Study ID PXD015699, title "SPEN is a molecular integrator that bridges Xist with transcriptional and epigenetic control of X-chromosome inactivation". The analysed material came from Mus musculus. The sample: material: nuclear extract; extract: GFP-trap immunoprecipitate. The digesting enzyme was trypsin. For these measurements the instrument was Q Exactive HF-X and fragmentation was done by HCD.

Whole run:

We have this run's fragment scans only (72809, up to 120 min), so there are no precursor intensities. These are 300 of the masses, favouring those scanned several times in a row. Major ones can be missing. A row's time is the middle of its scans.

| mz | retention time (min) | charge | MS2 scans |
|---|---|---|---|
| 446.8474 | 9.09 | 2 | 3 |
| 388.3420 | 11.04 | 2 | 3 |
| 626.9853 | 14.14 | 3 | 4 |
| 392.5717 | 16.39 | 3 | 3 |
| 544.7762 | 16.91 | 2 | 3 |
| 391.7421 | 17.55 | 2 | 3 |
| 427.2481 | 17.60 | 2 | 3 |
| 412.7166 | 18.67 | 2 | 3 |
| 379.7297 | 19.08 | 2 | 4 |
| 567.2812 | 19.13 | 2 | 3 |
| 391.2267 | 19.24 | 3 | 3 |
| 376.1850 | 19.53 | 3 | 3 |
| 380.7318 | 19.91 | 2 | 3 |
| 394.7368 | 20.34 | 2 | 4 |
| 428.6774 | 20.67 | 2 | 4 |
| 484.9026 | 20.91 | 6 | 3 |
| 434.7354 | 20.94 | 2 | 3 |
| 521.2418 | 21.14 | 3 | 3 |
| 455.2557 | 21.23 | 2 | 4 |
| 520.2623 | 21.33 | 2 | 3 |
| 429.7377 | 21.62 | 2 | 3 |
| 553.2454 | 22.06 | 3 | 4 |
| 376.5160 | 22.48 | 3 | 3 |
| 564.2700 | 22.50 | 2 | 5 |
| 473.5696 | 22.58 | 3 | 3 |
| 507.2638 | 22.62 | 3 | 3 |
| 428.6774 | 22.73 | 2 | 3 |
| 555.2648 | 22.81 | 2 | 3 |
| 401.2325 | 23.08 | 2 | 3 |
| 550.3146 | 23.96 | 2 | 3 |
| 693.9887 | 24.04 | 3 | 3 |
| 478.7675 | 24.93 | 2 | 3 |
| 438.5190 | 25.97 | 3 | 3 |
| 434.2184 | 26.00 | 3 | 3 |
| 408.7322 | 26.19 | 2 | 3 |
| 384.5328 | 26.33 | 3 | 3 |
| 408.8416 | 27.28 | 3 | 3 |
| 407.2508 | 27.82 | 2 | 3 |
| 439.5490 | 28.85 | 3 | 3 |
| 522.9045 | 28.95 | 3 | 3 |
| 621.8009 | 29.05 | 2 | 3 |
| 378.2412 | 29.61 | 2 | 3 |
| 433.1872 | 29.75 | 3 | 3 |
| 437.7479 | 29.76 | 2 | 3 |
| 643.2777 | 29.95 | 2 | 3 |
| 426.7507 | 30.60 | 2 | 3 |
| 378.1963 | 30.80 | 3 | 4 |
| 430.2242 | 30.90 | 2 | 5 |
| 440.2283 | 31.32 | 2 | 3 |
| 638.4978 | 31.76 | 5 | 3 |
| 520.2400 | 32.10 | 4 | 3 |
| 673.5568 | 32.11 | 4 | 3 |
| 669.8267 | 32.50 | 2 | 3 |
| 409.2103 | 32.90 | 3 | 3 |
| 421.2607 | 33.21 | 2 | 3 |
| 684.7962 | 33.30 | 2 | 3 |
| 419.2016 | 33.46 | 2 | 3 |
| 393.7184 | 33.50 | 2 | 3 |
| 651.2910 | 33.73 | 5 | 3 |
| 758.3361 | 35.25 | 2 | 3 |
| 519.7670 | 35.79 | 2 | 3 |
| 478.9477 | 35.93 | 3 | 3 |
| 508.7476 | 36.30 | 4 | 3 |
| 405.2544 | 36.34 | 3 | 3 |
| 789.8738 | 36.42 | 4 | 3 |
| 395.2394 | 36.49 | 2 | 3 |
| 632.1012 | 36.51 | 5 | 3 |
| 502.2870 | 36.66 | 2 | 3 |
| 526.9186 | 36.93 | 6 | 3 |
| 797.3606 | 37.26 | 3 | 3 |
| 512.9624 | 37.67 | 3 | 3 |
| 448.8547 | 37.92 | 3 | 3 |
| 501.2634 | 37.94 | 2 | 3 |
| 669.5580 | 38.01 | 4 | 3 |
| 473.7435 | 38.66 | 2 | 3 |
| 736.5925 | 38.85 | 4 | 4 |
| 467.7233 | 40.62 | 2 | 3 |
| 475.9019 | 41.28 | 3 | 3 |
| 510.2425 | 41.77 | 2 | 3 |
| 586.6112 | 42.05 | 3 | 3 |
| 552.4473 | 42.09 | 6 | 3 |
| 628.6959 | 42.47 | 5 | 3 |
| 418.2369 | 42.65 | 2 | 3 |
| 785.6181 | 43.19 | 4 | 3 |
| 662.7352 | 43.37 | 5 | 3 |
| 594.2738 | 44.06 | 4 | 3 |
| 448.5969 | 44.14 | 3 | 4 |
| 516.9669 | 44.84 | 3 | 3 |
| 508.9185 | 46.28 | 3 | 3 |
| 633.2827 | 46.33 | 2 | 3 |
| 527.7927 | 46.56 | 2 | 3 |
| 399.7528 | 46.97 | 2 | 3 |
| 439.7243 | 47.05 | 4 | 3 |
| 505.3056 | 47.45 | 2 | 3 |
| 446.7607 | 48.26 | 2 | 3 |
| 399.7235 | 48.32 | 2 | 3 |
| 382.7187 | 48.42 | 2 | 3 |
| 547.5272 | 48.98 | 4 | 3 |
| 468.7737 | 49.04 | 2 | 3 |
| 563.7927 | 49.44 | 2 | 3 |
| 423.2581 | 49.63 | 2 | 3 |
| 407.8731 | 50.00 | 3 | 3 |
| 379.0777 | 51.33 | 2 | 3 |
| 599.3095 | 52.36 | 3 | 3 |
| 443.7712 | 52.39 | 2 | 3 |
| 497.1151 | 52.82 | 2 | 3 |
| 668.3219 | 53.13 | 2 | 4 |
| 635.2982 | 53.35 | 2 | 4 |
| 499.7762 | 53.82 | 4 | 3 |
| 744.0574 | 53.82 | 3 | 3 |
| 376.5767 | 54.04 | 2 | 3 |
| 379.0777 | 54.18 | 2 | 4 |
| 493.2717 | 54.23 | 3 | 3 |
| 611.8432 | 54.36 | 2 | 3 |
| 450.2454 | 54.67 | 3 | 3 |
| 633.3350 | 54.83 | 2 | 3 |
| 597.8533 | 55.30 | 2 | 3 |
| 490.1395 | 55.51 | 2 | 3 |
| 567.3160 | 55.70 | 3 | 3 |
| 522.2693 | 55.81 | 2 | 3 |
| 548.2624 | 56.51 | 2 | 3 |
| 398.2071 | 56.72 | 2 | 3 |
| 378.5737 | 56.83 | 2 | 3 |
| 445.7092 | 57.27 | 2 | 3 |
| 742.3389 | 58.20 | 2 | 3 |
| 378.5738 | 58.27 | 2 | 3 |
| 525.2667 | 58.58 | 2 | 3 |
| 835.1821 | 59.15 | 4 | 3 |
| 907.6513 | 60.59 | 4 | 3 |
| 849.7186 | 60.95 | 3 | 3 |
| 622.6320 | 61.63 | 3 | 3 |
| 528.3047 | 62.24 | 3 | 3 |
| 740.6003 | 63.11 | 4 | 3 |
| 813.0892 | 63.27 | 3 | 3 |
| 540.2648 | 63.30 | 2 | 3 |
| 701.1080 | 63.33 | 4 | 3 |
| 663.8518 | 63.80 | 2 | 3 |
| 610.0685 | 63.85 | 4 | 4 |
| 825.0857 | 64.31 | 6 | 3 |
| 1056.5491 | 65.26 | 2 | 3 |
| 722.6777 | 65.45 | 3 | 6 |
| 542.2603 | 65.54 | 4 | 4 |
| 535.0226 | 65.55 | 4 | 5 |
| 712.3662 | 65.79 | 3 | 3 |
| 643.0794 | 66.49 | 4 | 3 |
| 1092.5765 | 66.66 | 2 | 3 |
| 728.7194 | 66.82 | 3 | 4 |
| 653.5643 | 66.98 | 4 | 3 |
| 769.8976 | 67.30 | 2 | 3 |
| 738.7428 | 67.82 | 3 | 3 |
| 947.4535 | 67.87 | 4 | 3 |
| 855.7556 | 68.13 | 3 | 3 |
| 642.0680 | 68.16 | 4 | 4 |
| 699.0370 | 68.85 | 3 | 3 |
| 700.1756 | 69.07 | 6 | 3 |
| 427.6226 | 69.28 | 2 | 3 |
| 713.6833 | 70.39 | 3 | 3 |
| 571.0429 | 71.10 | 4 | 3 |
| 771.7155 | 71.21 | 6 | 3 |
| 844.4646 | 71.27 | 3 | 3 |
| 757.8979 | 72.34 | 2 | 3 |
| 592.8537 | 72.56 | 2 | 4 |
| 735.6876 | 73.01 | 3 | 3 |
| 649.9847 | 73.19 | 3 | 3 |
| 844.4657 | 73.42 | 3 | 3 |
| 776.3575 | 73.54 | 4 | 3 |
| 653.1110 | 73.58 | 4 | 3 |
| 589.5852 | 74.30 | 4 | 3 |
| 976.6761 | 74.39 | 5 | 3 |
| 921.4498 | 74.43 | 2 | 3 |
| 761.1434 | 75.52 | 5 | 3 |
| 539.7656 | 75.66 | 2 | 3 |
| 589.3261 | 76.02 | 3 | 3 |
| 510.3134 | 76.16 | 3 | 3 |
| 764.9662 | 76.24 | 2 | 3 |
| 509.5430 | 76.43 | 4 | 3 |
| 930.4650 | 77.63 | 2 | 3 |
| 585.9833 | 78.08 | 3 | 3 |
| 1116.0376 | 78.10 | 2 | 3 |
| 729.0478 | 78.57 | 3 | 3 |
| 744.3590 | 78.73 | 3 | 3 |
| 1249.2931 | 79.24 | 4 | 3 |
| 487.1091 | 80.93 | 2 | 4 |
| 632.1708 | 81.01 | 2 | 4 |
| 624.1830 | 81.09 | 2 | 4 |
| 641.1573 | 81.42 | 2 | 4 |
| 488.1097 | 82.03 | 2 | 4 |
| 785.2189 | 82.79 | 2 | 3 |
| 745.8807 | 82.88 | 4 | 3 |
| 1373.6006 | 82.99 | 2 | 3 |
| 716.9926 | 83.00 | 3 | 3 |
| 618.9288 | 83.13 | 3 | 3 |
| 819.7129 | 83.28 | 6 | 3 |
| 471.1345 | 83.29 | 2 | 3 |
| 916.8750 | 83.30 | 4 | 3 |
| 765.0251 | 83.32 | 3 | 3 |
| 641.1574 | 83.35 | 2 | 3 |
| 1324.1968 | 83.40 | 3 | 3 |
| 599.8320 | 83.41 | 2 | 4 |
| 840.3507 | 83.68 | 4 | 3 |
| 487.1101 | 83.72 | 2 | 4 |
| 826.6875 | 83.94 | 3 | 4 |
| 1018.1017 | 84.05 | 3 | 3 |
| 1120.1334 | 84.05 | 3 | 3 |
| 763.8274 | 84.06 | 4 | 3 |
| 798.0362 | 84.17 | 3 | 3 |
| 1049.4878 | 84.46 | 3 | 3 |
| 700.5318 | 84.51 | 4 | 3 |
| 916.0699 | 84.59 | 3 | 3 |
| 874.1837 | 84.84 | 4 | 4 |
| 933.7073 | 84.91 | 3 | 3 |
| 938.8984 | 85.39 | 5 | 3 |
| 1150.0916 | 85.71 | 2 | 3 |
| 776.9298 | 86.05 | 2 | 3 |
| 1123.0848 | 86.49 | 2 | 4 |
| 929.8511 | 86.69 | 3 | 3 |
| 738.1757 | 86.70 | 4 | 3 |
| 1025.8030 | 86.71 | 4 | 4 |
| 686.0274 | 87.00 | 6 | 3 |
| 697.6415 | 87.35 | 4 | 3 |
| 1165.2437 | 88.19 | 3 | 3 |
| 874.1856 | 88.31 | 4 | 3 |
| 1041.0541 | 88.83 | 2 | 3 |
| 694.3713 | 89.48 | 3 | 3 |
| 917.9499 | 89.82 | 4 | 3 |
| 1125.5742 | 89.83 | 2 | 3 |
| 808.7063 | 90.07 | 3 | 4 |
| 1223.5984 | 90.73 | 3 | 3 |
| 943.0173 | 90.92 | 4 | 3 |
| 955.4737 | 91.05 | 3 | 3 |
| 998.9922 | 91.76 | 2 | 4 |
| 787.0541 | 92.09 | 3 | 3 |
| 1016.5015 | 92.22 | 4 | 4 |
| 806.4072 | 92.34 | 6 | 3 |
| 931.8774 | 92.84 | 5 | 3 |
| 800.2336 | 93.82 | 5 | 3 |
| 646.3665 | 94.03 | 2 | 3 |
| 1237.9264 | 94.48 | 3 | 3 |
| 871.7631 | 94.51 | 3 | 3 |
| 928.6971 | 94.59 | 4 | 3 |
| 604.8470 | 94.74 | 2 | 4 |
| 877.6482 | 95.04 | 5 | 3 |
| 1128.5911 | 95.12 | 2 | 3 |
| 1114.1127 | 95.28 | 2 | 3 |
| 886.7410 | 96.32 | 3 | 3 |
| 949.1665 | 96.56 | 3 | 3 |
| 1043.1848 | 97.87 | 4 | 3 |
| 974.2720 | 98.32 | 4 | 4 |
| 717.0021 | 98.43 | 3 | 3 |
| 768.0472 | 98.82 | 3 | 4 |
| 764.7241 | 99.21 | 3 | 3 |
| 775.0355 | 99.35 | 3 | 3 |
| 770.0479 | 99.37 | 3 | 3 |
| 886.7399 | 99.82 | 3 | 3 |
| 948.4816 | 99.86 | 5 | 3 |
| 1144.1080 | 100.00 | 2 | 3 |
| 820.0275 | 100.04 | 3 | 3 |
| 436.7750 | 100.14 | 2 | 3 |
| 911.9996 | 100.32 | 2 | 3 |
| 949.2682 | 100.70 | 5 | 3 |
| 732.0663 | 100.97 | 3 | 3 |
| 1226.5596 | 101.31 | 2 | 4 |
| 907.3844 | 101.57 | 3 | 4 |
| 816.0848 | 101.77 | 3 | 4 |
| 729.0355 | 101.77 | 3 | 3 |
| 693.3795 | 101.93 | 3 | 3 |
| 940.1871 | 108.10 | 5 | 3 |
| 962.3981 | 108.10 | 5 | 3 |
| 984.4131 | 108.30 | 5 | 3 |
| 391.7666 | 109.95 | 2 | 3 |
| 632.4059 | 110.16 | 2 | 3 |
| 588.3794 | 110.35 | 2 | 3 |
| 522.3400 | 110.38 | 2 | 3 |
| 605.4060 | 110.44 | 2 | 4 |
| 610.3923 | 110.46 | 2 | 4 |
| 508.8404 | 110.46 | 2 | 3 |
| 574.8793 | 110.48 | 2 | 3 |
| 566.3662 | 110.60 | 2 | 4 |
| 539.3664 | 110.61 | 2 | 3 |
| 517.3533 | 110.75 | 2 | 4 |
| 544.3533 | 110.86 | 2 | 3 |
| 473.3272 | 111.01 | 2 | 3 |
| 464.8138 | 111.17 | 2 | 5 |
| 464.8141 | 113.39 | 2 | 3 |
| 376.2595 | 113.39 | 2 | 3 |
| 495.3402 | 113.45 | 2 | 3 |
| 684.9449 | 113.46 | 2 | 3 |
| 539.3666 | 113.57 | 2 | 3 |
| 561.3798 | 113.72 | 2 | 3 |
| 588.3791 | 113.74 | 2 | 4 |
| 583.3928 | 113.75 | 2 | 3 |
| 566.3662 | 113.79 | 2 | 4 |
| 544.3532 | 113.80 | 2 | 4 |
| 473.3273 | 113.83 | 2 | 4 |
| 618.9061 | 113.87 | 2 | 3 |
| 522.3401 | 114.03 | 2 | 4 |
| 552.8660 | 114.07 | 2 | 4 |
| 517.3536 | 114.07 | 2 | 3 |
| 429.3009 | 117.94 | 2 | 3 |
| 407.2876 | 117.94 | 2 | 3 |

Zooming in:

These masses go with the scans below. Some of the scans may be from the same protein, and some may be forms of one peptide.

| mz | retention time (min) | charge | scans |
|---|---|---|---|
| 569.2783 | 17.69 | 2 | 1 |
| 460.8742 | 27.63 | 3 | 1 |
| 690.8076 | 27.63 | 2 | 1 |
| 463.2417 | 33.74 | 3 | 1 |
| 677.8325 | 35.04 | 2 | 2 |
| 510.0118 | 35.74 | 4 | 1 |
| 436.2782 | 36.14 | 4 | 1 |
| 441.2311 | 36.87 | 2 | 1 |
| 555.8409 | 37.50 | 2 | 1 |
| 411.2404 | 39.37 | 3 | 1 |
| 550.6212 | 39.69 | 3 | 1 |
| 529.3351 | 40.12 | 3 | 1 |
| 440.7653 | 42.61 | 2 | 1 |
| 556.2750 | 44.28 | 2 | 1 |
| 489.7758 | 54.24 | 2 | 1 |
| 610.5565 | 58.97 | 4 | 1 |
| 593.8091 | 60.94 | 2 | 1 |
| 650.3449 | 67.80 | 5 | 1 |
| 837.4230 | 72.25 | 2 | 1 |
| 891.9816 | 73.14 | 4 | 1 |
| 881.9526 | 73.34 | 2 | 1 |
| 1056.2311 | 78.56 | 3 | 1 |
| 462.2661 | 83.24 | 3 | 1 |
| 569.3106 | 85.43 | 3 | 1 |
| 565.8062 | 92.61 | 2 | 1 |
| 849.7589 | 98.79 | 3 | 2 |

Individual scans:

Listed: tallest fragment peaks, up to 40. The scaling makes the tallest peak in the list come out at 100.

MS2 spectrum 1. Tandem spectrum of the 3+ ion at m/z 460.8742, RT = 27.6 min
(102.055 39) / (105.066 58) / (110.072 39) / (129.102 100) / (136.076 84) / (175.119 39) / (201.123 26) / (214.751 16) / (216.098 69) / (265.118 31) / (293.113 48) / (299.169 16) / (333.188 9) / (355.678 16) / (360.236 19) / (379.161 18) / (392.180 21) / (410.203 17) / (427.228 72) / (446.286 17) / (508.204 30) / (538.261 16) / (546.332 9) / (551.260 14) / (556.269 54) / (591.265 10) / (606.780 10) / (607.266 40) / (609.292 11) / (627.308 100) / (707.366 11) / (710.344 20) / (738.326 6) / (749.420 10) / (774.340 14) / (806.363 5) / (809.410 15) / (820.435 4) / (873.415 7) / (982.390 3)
Top candidate: SQYEVM[Oxidation]AEQNR[Label:13C(6)15N(4)]
Conf.: 99%
Peak annotations: 102.055 imm(E) | 136.076 imm(Y) | 216.098 b2 | 265.118 int. YE-CO | 293.113 int. YE | 299.169 y2 | 379.161 b3 | 392.180 int. YEV | 410.203 y3-NH3 | 427.228 y3 | 508.204 b4 | 538.261 y4-H2O | 556.269 y4 | 607.266 b5 | 609.292 y5-H2O | 627.308 y5 | 710.344 y6-CH4SO | 774.340 y6 | 809.410 y7-CH4SO | 873.415 y7

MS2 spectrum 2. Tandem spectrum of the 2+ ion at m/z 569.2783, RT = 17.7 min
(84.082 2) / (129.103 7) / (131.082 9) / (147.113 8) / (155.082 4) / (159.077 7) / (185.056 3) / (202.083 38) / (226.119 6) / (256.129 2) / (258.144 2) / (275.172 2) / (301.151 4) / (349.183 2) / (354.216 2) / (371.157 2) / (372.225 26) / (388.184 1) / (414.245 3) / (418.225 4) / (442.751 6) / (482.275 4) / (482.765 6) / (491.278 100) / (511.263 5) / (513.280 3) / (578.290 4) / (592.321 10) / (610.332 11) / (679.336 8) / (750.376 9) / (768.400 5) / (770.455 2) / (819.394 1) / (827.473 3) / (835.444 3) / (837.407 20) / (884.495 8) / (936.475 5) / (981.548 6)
Top candidate: SNVSATTQSSR
Conf.: 99%
Source protein: Serine-protein kinase ATM (Atm, Q62388)
Peak annotations: 185.056 b2-NH3 | 202.083 b2 | 258.144 int. VSA | 301.151 b3 | 349.183 y3 | 371.157 b4-NH3 | 388.184 b4 | 578.290 y5 | 679.336 y6 | 750.376 y7 | 819.394 y8-H2O | 837.407 y8 | 936.475 y9

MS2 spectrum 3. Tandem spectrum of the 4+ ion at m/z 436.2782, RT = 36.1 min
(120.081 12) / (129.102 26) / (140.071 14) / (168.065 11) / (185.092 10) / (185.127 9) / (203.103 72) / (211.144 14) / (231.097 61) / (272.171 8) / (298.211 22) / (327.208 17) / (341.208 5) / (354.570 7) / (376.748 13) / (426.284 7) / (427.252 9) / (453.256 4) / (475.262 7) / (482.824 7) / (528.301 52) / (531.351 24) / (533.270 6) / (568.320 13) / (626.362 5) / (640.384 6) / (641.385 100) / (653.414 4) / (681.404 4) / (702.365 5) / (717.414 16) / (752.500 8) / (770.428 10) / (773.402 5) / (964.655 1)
Top candidate: RKGPELPLVPVKRPR
Conf.: 90%
Source protein: U5 small nuclear ribonucleoprotein 40 kDa protein (Snrnp40, Q6PE01)
Peak annotations: 272.171 y2 | 341.208 b6++ | 354.570 y9+++ | 376.748 y6++ | 426.284 y7++ | 482.824 y8++ | 531.351 y9++ | 568.320 b5 | 653.414 a6 | 681.404 b6

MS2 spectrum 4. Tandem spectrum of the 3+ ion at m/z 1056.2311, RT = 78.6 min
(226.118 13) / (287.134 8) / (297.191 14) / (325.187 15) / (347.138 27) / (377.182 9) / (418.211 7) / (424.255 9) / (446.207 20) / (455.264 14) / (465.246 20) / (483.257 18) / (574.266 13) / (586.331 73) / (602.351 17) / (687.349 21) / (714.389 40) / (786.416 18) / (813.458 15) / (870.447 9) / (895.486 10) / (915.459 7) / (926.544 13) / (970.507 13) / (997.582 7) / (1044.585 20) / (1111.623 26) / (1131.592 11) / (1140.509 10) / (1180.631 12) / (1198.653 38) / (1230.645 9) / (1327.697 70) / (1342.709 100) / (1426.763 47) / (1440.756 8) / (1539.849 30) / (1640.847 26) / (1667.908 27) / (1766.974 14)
Top candidate: ASAGPVPGAVVIAEGLHPSLPSPTGNSTPLGTSK
Conf.: 60%
Lower-ranked matches: something unlisted (40%)
Source protein: TBC1 domain family member 10B (Tbc1d10b, Q8BHL3), if the peptide is right
Peak annotations: 226.118 int. AGP | 287.134 b4 | 325.187 int. AGPV | 424.255 int. PGAVV | 455.264 a6 | 465.246 b6-H2O | 483.257 b6 | 602.351 y6 | 1180.631 y24++ | 1342.709 y28++ | 1440.756 y30++ | 1640.847 y17

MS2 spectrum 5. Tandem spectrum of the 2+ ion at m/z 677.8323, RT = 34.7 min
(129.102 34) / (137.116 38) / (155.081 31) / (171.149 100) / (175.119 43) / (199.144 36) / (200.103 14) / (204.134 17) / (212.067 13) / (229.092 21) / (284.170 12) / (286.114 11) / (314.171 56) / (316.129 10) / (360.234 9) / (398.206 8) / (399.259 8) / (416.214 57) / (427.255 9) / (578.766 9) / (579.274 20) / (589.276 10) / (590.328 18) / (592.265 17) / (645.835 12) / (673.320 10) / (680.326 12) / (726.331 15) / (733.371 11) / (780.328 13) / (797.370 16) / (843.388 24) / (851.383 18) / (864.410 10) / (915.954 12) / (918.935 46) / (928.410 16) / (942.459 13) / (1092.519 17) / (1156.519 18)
Top candidate: IAELDTEANNEK[Label:13C(6)15N(2)]
Conf.: 70%
Lower-ranked matches: something unlisted (30%)
Source protein: Chromodomain-helicase-DNA-binding protein 6 (Chd6, A3KFM7), if the peptide is right
Peak annotations: 137.116 y1-H2O | 284.170 y2 | 314.171 b3 | 399.259 a4 | 427.255 b4 | 928.410 y8

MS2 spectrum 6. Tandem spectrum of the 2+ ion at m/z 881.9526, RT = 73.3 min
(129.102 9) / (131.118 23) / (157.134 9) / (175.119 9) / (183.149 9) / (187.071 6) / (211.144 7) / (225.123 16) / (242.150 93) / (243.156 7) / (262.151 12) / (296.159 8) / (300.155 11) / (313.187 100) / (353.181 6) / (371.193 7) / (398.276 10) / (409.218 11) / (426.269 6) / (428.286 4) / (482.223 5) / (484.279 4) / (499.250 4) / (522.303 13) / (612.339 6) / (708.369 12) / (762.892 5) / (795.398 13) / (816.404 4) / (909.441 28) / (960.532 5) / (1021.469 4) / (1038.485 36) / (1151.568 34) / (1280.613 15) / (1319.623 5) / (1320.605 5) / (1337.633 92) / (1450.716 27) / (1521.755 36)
Top candidate: LQAIGELENSGELFSR
Conf.: 99%
Source protein: Serine-protein kinase ATM (Atm, Q62388)
Peak annotations: 175.119 y1 | 187.071 int. GE | 225.123 b2-NH3 | 242.150 b2 | 243.156 b2 13C | 262.151 y2 | 296.159 b3-NH3 | 300.155 int. IGE | 313.187 b3 | 371.193 int. AIGE | 398.276 a4 | 409.218 y3 | 426.269 b4 | 522.303 y4 | 612.339 b6 | 708.369 y6 | 795.398 y7 | 816.404 y15-H2O++ | 909.441 y8 | 1038.485 y9 | 1151.568 y10 | 1280.613 y11 | 1319.623 y12-H2O | 1320.605 y12-NH3 | 1337.633 y12 | 1450.716 y13 | 1521.755 y14

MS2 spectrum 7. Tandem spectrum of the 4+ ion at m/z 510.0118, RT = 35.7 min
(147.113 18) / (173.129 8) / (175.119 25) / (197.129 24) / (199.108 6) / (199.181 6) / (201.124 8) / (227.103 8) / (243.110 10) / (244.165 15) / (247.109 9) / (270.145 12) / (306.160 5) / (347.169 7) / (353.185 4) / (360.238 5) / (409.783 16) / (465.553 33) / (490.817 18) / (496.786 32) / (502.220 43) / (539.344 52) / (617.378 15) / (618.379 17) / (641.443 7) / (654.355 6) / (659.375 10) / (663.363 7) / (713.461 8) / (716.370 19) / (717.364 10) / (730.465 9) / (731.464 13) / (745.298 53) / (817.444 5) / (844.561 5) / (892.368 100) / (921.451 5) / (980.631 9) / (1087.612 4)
Top candidate: NQDEESQEPPELLKRPK
Conf.: 90%
Source protein: ATP-binding cassette sub-family F member 1 (Abcf1, Q6P542)
Peak annotations: 147.113 y1 | 243.110 b2 | 244.165 y2 | 490.817 y8++ | 539.344 y9++ | 641.443 y5 | 659.375 y11-NH3++ | 980.631 y8

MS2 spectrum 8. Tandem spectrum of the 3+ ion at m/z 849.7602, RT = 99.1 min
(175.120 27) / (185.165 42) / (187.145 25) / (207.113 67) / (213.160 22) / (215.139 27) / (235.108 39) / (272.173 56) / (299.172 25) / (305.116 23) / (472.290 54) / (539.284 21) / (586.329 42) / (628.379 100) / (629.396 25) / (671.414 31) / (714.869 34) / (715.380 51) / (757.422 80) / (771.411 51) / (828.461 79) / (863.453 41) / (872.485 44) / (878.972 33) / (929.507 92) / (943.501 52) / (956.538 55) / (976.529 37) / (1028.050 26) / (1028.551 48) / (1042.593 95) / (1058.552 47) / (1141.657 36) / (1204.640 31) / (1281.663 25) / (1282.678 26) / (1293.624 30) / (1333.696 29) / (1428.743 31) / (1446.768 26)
Top candidate: SSPATLQWLLDNYETAEGVSLPR
Conf.: 90%
Source protein: Isoform 2 of DNA-binding protein RFX2 (Rfx2, P48379-2)
Peak annotations: 175.120 y1 | 272.173 y2 | 472.290 y4 | 539.284 b6-H2O | 628.379 y6 | 757.422 y7 | 828.461 y8 | 929.507 y9 | 1058.552 y10

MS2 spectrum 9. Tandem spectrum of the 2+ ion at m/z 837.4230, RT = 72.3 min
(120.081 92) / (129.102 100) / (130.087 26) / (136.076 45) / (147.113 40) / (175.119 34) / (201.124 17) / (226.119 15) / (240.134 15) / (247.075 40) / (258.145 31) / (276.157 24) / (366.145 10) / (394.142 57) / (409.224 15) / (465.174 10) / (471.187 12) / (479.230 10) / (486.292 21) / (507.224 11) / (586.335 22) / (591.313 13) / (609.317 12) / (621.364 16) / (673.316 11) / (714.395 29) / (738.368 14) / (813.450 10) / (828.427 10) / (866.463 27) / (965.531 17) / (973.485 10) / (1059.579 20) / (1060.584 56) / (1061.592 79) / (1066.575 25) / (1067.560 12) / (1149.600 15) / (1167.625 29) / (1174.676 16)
Top candidate: MDFLTTVKEYAVEK
Conf.: 99%
Source protein: Serine-protein kinase ATM (Atm, Q62388)
Peak annotations: 120.081 imm(F) | 129.102 y1-H2O | 130.087 y1-NH3 | 136.076 imm(Y) | 147.113 y1 | 201.124 int. TV | 247.075 b2 | 258.145 y2-H2O | 276.157 y2 | 366.145 a3 | 394.142 b3 | 479.230 a4 | 507.224 b4 | 591.313 y5-H2O | 609.317 y5 | 714.395 y12++ | 738.368 y6 | 828.427 parent-H2O++ | 866.463 y7 | 965.531 y8 | 1066.575 y9 | 1167.625 y10

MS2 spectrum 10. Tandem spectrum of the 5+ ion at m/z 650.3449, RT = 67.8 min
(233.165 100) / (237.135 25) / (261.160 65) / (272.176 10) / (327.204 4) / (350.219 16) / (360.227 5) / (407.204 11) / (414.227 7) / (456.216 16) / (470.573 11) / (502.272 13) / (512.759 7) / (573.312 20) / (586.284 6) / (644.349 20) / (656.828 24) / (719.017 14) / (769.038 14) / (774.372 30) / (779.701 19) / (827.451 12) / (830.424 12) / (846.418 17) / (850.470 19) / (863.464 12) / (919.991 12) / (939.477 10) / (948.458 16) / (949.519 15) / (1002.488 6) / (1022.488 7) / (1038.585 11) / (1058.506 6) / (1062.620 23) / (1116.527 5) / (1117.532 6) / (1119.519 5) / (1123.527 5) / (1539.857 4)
Top candidate: WIEDVKDSQLRELLLPPPDTKPGQTESR
Conf.: 60%
Lower-ranked matches: something unlisted (40%)
Source protein: F-box/LRR-repeat protein 19 (Fbxl19, Q6PB97), if the peptide is right
Peak annotations: 272.176 a2 | 470.573 y13+++ | 656.828 y12++ | 774.372 y7 | 863.464 b14++ | 919.991 b15++
Probable co-eluting peptide: DLGAQYAAASPAWAAAQQR (3+), giving 502.272 y4 | 573.312 y5 | 644.349 y6 | 830.424 y7 | 1116.527 b12

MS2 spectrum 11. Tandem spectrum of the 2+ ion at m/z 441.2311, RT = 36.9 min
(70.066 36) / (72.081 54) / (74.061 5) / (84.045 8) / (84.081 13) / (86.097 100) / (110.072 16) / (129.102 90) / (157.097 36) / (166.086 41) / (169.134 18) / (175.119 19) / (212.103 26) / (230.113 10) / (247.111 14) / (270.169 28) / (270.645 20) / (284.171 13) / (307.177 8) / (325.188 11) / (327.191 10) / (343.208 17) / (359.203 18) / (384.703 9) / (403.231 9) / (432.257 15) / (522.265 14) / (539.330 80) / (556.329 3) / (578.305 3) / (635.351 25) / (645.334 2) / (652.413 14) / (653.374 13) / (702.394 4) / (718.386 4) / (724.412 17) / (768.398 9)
Top candidate: VM[Oxidation]LYPSR
Conf.: 65%
Lower-ranked matches: something unlisted (35%)
Source protein: Large ribosomal subunit protein eL33 (Rpl35a, O55142), if the peptide is right
Peak annotations: 70.066 imm(P) | 72.081 imm(V) | 86.097 imm(L/I) | 175.119 y1 | 247.111 b2 | 359.203 y3 | 522.265 y4 | 635.351 y5 | 718.386 y6-CH4SO

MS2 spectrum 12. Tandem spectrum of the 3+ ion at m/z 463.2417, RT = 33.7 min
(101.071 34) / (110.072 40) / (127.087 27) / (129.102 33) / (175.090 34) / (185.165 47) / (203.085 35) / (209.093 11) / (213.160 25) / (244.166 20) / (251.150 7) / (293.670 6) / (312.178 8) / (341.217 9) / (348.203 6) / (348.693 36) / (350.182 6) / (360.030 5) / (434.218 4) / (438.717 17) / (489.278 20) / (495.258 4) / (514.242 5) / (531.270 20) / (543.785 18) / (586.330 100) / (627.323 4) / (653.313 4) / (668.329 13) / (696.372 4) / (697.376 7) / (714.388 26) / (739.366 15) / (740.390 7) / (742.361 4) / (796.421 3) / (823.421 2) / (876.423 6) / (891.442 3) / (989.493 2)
Top candidate: AMVPLHAHPAGMR
Conf.: 99%
Source protein: Polymerase delta-interacting protein 3 (Poldip3, Q8BG81)
Peak annotations: 110.072 imm(H) | 175.090 a2 | 203.085 b2 | 348.203 int. PLH | 434.218 y4 | 438.717 y8++ | 495.258 y9++ | 514.242 y5-NH3 | 531.270 y5 | 543.785 y10++ | 668.329 y6 | 739.366 y7 | 876.423 y8

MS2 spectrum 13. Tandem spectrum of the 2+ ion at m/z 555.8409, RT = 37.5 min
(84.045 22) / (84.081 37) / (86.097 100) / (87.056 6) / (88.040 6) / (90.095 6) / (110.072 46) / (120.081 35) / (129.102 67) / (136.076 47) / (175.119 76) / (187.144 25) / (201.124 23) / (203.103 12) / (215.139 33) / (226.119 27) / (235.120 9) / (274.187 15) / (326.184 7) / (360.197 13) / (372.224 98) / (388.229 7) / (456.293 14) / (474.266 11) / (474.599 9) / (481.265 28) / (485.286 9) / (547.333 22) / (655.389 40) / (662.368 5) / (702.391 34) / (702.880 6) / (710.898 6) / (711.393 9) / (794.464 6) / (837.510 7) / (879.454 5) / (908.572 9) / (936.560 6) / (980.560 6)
Top candidate: LSVRPGIGGVR
Conf.: 99%
Source protein: Polymerase delta-interacting protein 3 (Poldip3, Q8BG81)
Peak annotations: 86.097 imm(L/I) | 175.119 y1 | 201.124 b2 | 274.187 y2 | 388.229 y4 | 456.293 b4 | 547.333 parent-NH3++ | 655.389 y7 | 794.464 y8-NH3 | 908.572 a10 | 936.560 b10 | 980.560 y10-NH3

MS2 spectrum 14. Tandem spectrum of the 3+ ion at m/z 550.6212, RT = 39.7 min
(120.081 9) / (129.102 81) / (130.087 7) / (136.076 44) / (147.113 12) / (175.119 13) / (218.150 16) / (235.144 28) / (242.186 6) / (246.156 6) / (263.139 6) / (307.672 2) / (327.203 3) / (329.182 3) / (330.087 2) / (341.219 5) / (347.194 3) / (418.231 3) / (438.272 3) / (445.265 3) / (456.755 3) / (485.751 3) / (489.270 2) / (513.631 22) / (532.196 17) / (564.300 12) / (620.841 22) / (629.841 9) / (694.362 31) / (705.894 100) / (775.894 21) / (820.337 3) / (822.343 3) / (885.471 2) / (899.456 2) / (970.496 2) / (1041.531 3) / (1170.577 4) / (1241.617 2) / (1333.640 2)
Top candidate: VYEELRATGAAAAEAK
Conf.: 99%
Source protein: ATP-binding cassette sub-family F member 1 (Abcf1, Q6P542)
Peak annotations: 129.102 y1-H2O | 130.087 y1-NH3 | 136.076 imm(Y) | 147.113 y1 | 218.150 y2 | 235.144 a2 | 263.139 b2 | 329.182 y3-H2O | 347.194 y3 | 418.231 y4 | 489.270 y5 | 620.841 y13-H2O++ | 629.841 y13++ | 694.362 y14++ | 775.894 y15++

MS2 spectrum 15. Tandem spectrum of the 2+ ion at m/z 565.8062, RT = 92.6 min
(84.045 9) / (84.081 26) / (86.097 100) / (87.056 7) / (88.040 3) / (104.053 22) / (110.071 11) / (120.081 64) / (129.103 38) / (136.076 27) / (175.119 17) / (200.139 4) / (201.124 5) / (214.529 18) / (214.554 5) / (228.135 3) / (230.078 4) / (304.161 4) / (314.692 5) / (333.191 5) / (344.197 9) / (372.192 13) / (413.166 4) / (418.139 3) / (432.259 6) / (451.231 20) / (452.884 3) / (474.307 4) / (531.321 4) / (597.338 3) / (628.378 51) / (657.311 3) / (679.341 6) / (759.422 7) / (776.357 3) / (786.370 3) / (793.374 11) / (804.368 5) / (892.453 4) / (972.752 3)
Top candidate: [Gln->pyro-Glu]-QFIMPVVSAR
Conf.: 99%
Source protein: Histone-lysine N-methyltransferase 2B (Kmt2b, O08550)
Peak annotations: 84.045 a1 | 86.097 imm(L/I) | 104.053 imm(M) | 120.081 imm(F) | 175.119 y1 | 314.692 y6++ | 333.191 y3 | 344.197 a3 | 372.192 b3 | 432.259 y4 | 531.321 y5 | 628.378 y6 | 759.422 y7

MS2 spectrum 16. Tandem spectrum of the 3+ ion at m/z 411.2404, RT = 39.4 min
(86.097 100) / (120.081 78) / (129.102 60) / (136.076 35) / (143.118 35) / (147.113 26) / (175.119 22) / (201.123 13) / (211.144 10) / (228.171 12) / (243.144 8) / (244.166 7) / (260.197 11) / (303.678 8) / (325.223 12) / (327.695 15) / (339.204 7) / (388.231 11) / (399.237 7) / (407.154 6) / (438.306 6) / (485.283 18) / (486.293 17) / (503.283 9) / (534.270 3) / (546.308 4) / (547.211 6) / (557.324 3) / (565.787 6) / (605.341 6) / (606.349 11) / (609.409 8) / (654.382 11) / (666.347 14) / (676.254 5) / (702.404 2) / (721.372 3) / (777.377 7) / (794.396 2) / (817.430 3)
Top candidate: KVPLQYNELK
Conf.: 99%
Source protein: Citron Rho-interacting kinase (Cit, P49025)
Peak annotations: 86.097 imm(L/I) | 129.102 y1-H2O | 136.076 imm(Y) | 147.113 y1 | 211.144 b2-NH3 | 228.171 b2 | 260.197 y2 | 325.223 b3 | 339.204 int. PLQ | 407.154 int. YNE | 438.306 b4 | 503.283 y4 | 666.347 y5 | 777.377 y6-NH3 | 794.396 y6

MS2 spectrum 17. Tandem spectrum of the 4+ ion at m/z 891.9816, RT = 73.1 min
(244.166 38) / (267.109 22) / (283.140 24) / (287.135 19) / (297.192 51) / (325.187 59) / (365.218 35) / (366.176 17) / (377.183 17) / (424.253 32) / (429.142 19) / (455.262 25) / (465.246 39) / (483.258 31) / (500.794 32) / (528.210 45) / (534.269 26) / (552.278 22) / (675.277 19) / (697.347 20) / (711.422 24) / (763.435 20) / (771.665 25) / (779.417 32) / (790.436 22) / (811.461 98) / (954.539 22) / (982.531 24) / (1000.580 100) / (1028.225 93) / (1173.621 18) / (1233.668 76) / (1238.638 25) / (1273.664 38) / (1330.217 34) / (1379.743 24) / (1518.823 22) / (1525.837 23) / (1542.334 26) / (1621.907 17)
Top candidate: ASAGPVPGAVVIAEGLHPSLPSPTGNSTPLGTSKEIR
Conf.: 90%
Source protein: TBC1 domain family member 10B (Tbc1d10b, Q8BHL3)
Peak annotations: 287.135 b4 | 325.187 int. AGPV | 366.176 b5-H2O | 424.253 int. PGAVV | 455.262 a6 | 465.246 b6-H2O | 483.258 b6 | 500.794 y9++ | 779.417 y15++ | 790.436 y7 | 1000.580 y9 | 1028.225 y31+++ | 1173.621 y23++ | 1273.664 y25++ | 1330.217 y26++ | 1379.743 y27++

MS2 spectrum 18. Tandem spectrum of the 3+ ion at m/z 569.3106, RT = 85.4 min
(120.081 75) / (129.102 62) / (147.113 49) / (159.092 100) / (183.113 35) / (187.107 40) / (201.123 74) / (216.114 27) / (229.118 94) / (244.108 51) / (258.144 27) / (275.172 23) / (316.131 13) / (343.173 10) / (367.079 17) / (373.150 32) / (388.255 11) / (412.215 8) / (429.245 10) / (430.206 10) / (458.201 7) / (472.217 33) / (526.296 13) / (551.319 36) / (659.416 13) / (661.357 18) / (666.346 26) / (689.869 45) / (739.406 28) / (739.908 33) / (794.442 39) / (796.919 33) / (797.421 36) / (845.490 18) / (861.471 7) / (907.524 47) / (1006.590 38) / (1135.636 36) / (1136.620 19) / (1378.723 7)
Top candidate: IDVGWEVIKDYLQK
Conf.: 99%
Source protein: Serine-protein kinase ATM (Atm, Q62388)
Peak annotations: 129.102 y1-H2O | 147.113 y1 | 159.092 imm(W) | 201.123 a2 | 216.114 int. GW-CO | 229.118 b2 | 244.108 int. GW | 258.144 y2-NH3 | 275.172 y2 | 316.131 int. WE | 343.173 int. VGW | 373.150 int. GWE | 388.255 y3 | 458.201 int. DVGW | 472.217 int. VGWE | 551.319 y4 | 661.357 y10++ | 666.346 y5 | 689.869 y11++ | 739.406 y12++ | 739.908 y12++ 13C | 794.442 y6 | 796.919 y13++ | 797.421 y13++ 13C | 907.524 y7 | 1006.590 y8 | 1135.636 y9

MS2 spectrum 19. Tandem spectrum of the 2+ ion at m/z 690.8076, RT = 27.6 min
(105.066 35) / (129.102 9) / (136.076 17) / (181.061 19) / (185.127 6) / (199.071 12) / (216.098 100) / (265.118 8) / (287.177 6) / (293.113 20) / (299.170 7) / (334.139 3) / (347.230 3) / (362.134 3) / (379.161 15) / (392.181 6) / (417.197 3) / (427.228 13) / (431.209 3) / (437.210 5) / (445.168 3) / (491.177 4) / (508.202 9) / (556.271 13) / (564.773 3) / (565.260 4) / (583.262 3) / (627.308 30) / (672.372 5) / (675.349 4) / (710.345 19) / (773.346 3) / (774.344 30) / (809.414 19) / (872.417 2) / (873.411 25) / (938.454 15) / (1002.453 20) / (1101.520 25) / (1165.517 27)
The same neutral mass as scan 1, in a different charge state and at about the same time. Shared peaks include scan 1's b3, b4, y2, y3, y4, y5, y6 and y7.
Top candidate: SQYEVM[Oxidation]AEQNR[Label:13C(6)15N(4)]
Conf.: 99%
Peak annotations: 136.076 imm(Y) | 185.127 y1 | 199.071 b2-NH3 | 216.098 b2 | 265.118 int. YE-CO | 293.113 int. YE | 299.170 y2 | 362.134 b3-NH3 | 379.161 b3 | 392.181 int. YEV | 427.228 y3 | 437.210 y7++ | 491.177 b4-NH3 | 508.202 b4 | 556.271 y4 | 583.262 y9++ | 627.308 y5 | 710.345 y6-CH4SO | 774.344 y6 | 809.414 y7-CH4SO | 873.411 y7 | 938.454 y8-CH4SO | 1002.453 y8 | 1101.520 y9-CH4SO | 1165.517 y9

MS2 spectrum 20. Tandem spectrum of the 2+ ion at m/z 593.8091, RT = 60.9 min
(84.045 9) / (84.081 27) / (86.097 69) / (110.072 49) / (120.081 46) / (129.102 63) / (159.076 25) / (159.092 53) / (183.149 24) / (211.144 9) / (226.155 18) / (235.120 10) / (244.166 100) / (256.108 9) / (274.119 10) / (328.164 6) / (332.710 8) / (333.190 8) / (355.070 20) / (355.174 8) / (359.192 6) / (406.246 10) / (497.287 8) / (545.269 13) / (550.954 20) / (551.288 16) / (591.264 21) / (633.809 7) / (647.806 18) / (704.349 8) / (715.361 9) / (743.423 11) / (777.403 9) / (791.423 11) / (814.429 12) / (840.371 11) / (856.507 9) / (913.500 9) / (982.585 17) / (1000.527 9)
Top candidate: WSVVDQIDPK
Conf.: 99%
Source protein: Zinc finger protein 318 (Znf318, Q99PP2)
Peak annotations: 84.045 imm(Q-NH3) | 84.081 imm(K-NH3) | 86.097 imm(L/I) | 129.102 y1-H2O | 159.092 imm(W) | 226.155 y2-H2O | 244.166 y2 | 256.108 b2-H2O | 274.119 b2 | 355.174 b3-H2O | 359.192 y3 | 715.361 y6 | 814.429 y7 | 913.500 y8 | 1000.527 y9

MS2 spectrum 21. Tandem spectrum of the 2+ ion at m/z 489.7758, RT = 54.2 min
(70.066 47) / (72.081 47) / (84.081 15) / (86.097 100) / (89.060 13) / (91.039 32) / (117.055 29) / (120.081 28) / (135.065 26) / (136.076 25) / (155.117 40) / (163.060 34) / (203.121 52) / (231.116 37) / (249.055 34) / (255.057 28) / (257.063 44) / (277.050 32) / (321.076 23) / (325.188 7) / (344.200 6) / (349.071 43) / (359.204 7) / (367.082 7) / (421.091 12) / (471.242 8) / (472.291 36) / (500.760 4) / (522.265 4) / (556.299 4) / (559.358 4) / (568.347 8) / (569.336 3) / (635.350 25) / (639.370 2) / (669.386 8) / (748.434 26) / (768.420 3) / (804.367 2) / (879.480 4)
Top candidate: VMLYPSRI
Conf.: 95%
Source protein: Large ribosomal subunit protein eL33 (Rpl35a, O55142)
Peak annotations: 70.066 imm(P) | 72.081 imm(V) | 86.097 imm(L/I) | 136.076 imm(Y) | 203.121 a2 | 231.116 b2 | 344.200 b3 | 472.291 y4 | 635.350 y5 | 748.434 y6 | 879.480 y7

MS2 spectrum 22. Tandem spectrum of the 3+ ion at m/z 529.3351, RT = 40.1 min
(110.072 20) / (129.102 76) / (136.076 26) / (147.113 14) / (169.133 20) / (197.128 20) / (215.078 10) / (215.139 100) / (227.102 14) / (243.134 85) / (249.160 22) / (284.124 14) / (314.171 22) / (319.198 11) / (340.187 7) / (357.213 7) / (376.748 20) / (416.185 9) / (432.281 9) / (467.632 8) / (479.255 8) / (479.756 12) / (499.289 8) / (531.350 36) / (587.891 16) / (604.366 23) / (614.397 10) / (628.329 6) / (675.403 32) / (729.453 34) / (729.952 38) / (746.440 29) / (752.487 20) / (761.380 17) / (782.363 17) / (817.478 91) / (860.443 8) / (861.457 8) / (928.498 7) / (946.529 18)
Top candidate: KGPELPLVPVKRPR
Conf.: 90%
Source protein: U5 small nuclear ribonucleoprotein 40 kDa protein (Snrnp40, Q6PE01)
Peak annotations: 284.124 int. GPE | 340.187 int. PEL | 376.748 y6++ | 467.632 y12+++ | 531.350 y9++ | 587.891 y10++ | 729.453 y13++ | 729.952 y13++ 13C | 752.487 y6 | 817.478 b8-NH3
Probable co-eluting peptide: LEAAATALATK (2+), giving 147.113 y1 | 243.134 b2 | 314.171 b3 | 319.198 y3 | 432.281 y4 | 604.366 y6 | 628.329 b7 | 675.403 y7 | 746.440 y8

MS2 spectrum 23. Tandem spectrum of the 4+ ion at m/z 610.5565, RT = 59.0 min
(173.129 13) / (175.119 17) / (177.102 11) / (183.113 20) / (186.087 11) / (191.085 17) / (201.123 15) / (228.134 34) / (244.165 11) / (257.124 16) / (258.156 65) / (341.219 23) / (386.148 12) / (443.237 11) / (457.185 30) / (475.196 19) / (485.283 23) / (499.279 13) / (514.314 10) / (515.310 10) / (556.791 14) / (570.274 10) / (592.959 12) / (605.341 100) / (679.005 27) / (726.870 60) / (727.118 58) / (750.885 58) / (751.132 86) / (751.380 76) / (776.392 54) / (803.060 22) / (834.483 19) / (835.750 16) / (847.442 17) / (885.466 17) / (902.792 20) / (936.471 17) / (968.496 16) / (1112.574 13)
Top candidate: LNVIRNDNDSWDYTKPYLGR
Conf.: 90%
Source protein: Heterogeneous nuclear ribonucleoprotein L-like (Hnrnpll, Q921F4)
Peak annotations: 175.119 y1 | 228.134 b2 | 499.279 y8++ | 556.791 y9++ | 605.341 y5 | 834.483 y7 | 1112.574 y9

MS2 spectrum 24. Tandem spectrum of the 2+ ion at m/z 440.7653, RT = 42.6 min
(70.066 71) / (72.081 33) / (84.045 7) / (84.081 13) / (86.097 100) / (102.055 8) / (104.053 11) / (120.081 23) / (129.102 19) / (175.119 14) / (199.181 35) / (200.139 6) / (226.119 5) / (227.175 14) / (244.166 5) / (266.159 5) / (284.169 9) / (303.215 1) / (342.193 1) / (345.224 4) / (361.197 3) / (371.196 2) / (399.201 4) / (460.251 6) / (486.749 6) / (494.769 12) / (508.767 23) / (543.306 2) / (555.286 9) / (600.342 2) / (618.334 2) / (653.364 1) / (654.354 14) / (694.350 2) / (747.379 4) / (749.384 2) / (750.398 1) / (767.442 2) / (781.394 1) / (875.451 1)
Top candidate: LLVGVDEK[Label:13C(6)15N(2)]
Conf.: 80%
Lower-ranked matches: something unlisted (20%)
Source protein: ATP-citrate synthase (Acly, Q91V92), if the peptide is right
Peak annotations: 72.081 imm(V) | 84.045 imm(E-H2O) | 86.097 imm(L/I) | 102.055 imm(E) | 199.181 a2 | 227.175 b2 | 266.159 y2-H2O | 284.169 y2 | 399.201 y3 | 555.286 y5 | 654.354 y6 | 767.442 y7

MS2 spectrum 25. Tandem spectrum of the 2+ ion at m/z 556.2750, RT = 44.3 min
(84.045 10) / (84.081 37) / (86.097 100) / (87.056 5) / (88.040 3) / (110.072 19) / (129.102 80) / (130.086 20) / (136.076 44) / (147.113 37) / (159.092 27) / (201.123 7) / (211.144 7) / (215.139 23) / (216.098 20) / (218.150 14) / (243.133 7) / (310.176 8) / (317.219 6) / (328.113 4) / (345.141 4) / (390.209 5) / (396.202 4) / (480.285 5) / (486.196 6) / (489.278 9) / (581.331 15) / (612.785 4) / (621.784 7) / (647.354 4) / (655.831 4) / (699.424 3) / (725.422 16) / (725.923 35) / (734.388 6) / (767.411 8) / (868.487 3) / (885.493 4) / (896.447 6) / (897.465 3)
Top candidate: TNEWTYVAK
Conf.: 99%
Source protein: Kelch-like protein 13 (Klhl13, Q80TF4)
Peak annotations: 84.045 imm(E-H2O) | 84.081 imm(K-NH3) | 87.056 imm(N) | 129.102 y1-H2O | 130.086 y1-NH3 | 136.076 imm(Y) | 147.113 y1 | 159.092 imm(W) | 201.123 y2-NH3 | 216.098 b2 | 218.150 y2 | 317.219 y3 | 328.113 b3-NH3 | 345.141 b3 | 480.285 y4 | 581.331 y5 | 767.411 y6 | 896.447 y7

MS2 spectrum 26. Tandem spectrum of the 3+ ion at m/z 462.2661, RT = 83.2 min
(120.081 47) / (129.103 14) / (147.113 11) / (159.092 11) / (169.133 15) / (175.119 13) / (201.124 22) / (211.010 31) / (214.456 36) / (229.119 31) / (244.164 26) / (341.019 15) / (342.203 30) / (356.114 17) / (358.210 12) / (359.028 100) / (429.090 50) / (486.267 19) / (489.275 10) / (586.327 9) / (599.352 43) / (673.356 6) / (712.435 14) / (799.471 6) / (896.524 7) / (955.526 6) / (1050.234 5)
Top candidate: IDLFPSLLQNPK
Conf.: 99%
Source protein: Zinc finger protein 318 (Znf318, Q99PP2)
Peak annotations: 120.081 imm(F) | 129.103 y1-H2O | 147.113 y1 | 201.124 a2 | 229.119 b2 | 244.164 y2 | 342.203 b3 | 358.210 y3 | 486.267 y4 | 489.275 b4 | 586.327 b5 | 599.352 y5 | 673.356 b6 | 712.435 y6 | 799.471 y7 | 896.524 y8

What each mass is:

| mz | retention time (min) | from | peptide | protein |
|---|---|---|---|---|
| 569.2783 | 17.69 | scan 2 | SNVSATTQSSR | Atm |
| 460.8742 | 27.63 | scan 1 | SQYEVM[Oxidation]AEQNR[Label:13C(6)15N(4)] | - |
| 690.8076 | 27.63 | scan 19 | SQYEVM[Oxidation]AEQNR[Label:13C(6)15N(4)] | - |
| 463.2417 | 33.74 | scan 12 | AMVPLHAHPAGMR | Poldip3 |
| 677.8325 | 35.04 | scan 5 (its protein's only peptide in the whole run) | IAELDTEANNEK[Label:13C(6)15N(2)] (uncertain) | Chd6, if the peptide is right (rests on one peptide) |
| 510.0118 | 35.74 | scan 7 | NQDEESQEPPELLKRPK | Abcf1 |
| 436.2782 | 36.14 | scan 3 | RKGPELPLVPVKRPR | Snrnp40 |
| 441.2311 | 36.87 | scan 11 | VM[Oxidation]LYPSR (uncertain) | Rpl35a, if the peptide is right |
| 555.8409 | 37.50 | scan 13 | LSVRPGIGGVR | Poldip3 |
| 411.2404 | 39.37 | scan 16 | KVPLQYNELK | Cit |
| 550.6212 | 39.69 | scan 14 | VYEELRATGAAAAEAK | Abcf1 |
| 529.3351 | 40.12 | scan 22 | KGPELPLVPVKRPR | Snrnp40 |
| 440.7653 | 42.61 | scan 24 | LLVGVDEK[Label:13C(6)15N(2)] (uncertain) | Acly, if the peptide is right |
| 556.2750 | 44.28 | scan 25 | TNEWTYVAK | Klhl13 |
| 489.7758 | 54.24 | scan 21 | VMLYPSRI | Rpl35a |
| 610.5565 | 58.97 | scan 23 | LNVIRNDNDSWDYTKPYLGR | Hnrnpll |
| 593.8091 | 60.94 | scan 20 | WSVVDQIDPK | Znf318 |
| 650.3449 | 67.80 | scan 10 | WIEDVKDSQLRELLLPPPDTKPGQTESR (uncertain) | Fbxl19, if the peptide is right |
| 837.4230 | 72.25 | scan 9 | MDFLTTVKEYAVEK | Atm |
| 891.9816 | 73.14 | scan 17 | ASAGPVPGAVVIAEGLHPSLPSPTGNSTPLGTSKEIR | Tbc1d10b |
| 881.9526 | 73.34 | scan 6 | LQAIGELENSGELFSR | Atm |
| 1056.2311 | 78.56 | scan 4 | ASAGPVPGAVVIAEGLHPSLPSPTGNSTPLGTSK (uncertain) | Tbc1d10b, if the peptide is right |
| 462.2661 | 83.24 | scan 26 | IDLFPSLLQNPK | Znf318 |
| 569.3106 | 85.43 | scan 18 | IDVGWEVIKDYLQK | Atm |
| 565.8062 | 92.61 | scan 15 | [Gln->pyro-Glu]-QFIMPVVSAR | Kmt2b |
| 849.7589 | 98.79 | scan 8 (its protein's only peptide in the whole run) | SSPATLQWLLDNYETAEGVSLPR | Rfx2 (rests on one peptide) |

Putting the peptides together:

- Scans 2, 6, 9 and 18: 4 peptides of Serine-protein kinase ATM (Atm, Q62388). These scans cover residues 80-90, 388-401, 659-672 and 2185-2200 of its 3066 residues.
- Scans 3 and 22: 2 peptides of U5 small nuclear ribonucleoprotein 40 kDa protein (Snrnp40, Q6PE01). These scans cover residues 7-21 of its 358 residues.
- Scans 7 and 14: 2 peptides of ATP-binding cassette sub-family F member 1 (Abcf1, Q6P542). These scans cover residues 407-422 and 582-598 of its 837 residues.
- Scans 12 and 13: 2 peptides of Polymerase delta-interacting protein 3 (Poldip3, Q8BG81). These scans cover residues 21-31 and 156-168 of its 420 residues.
- Scans 20 and 26: 2 peptides of Zinc finger protein 318 (Znf318, Q99PP2). These scans cover residues 1683-1692 and 1888-1899 of its 2237 residues.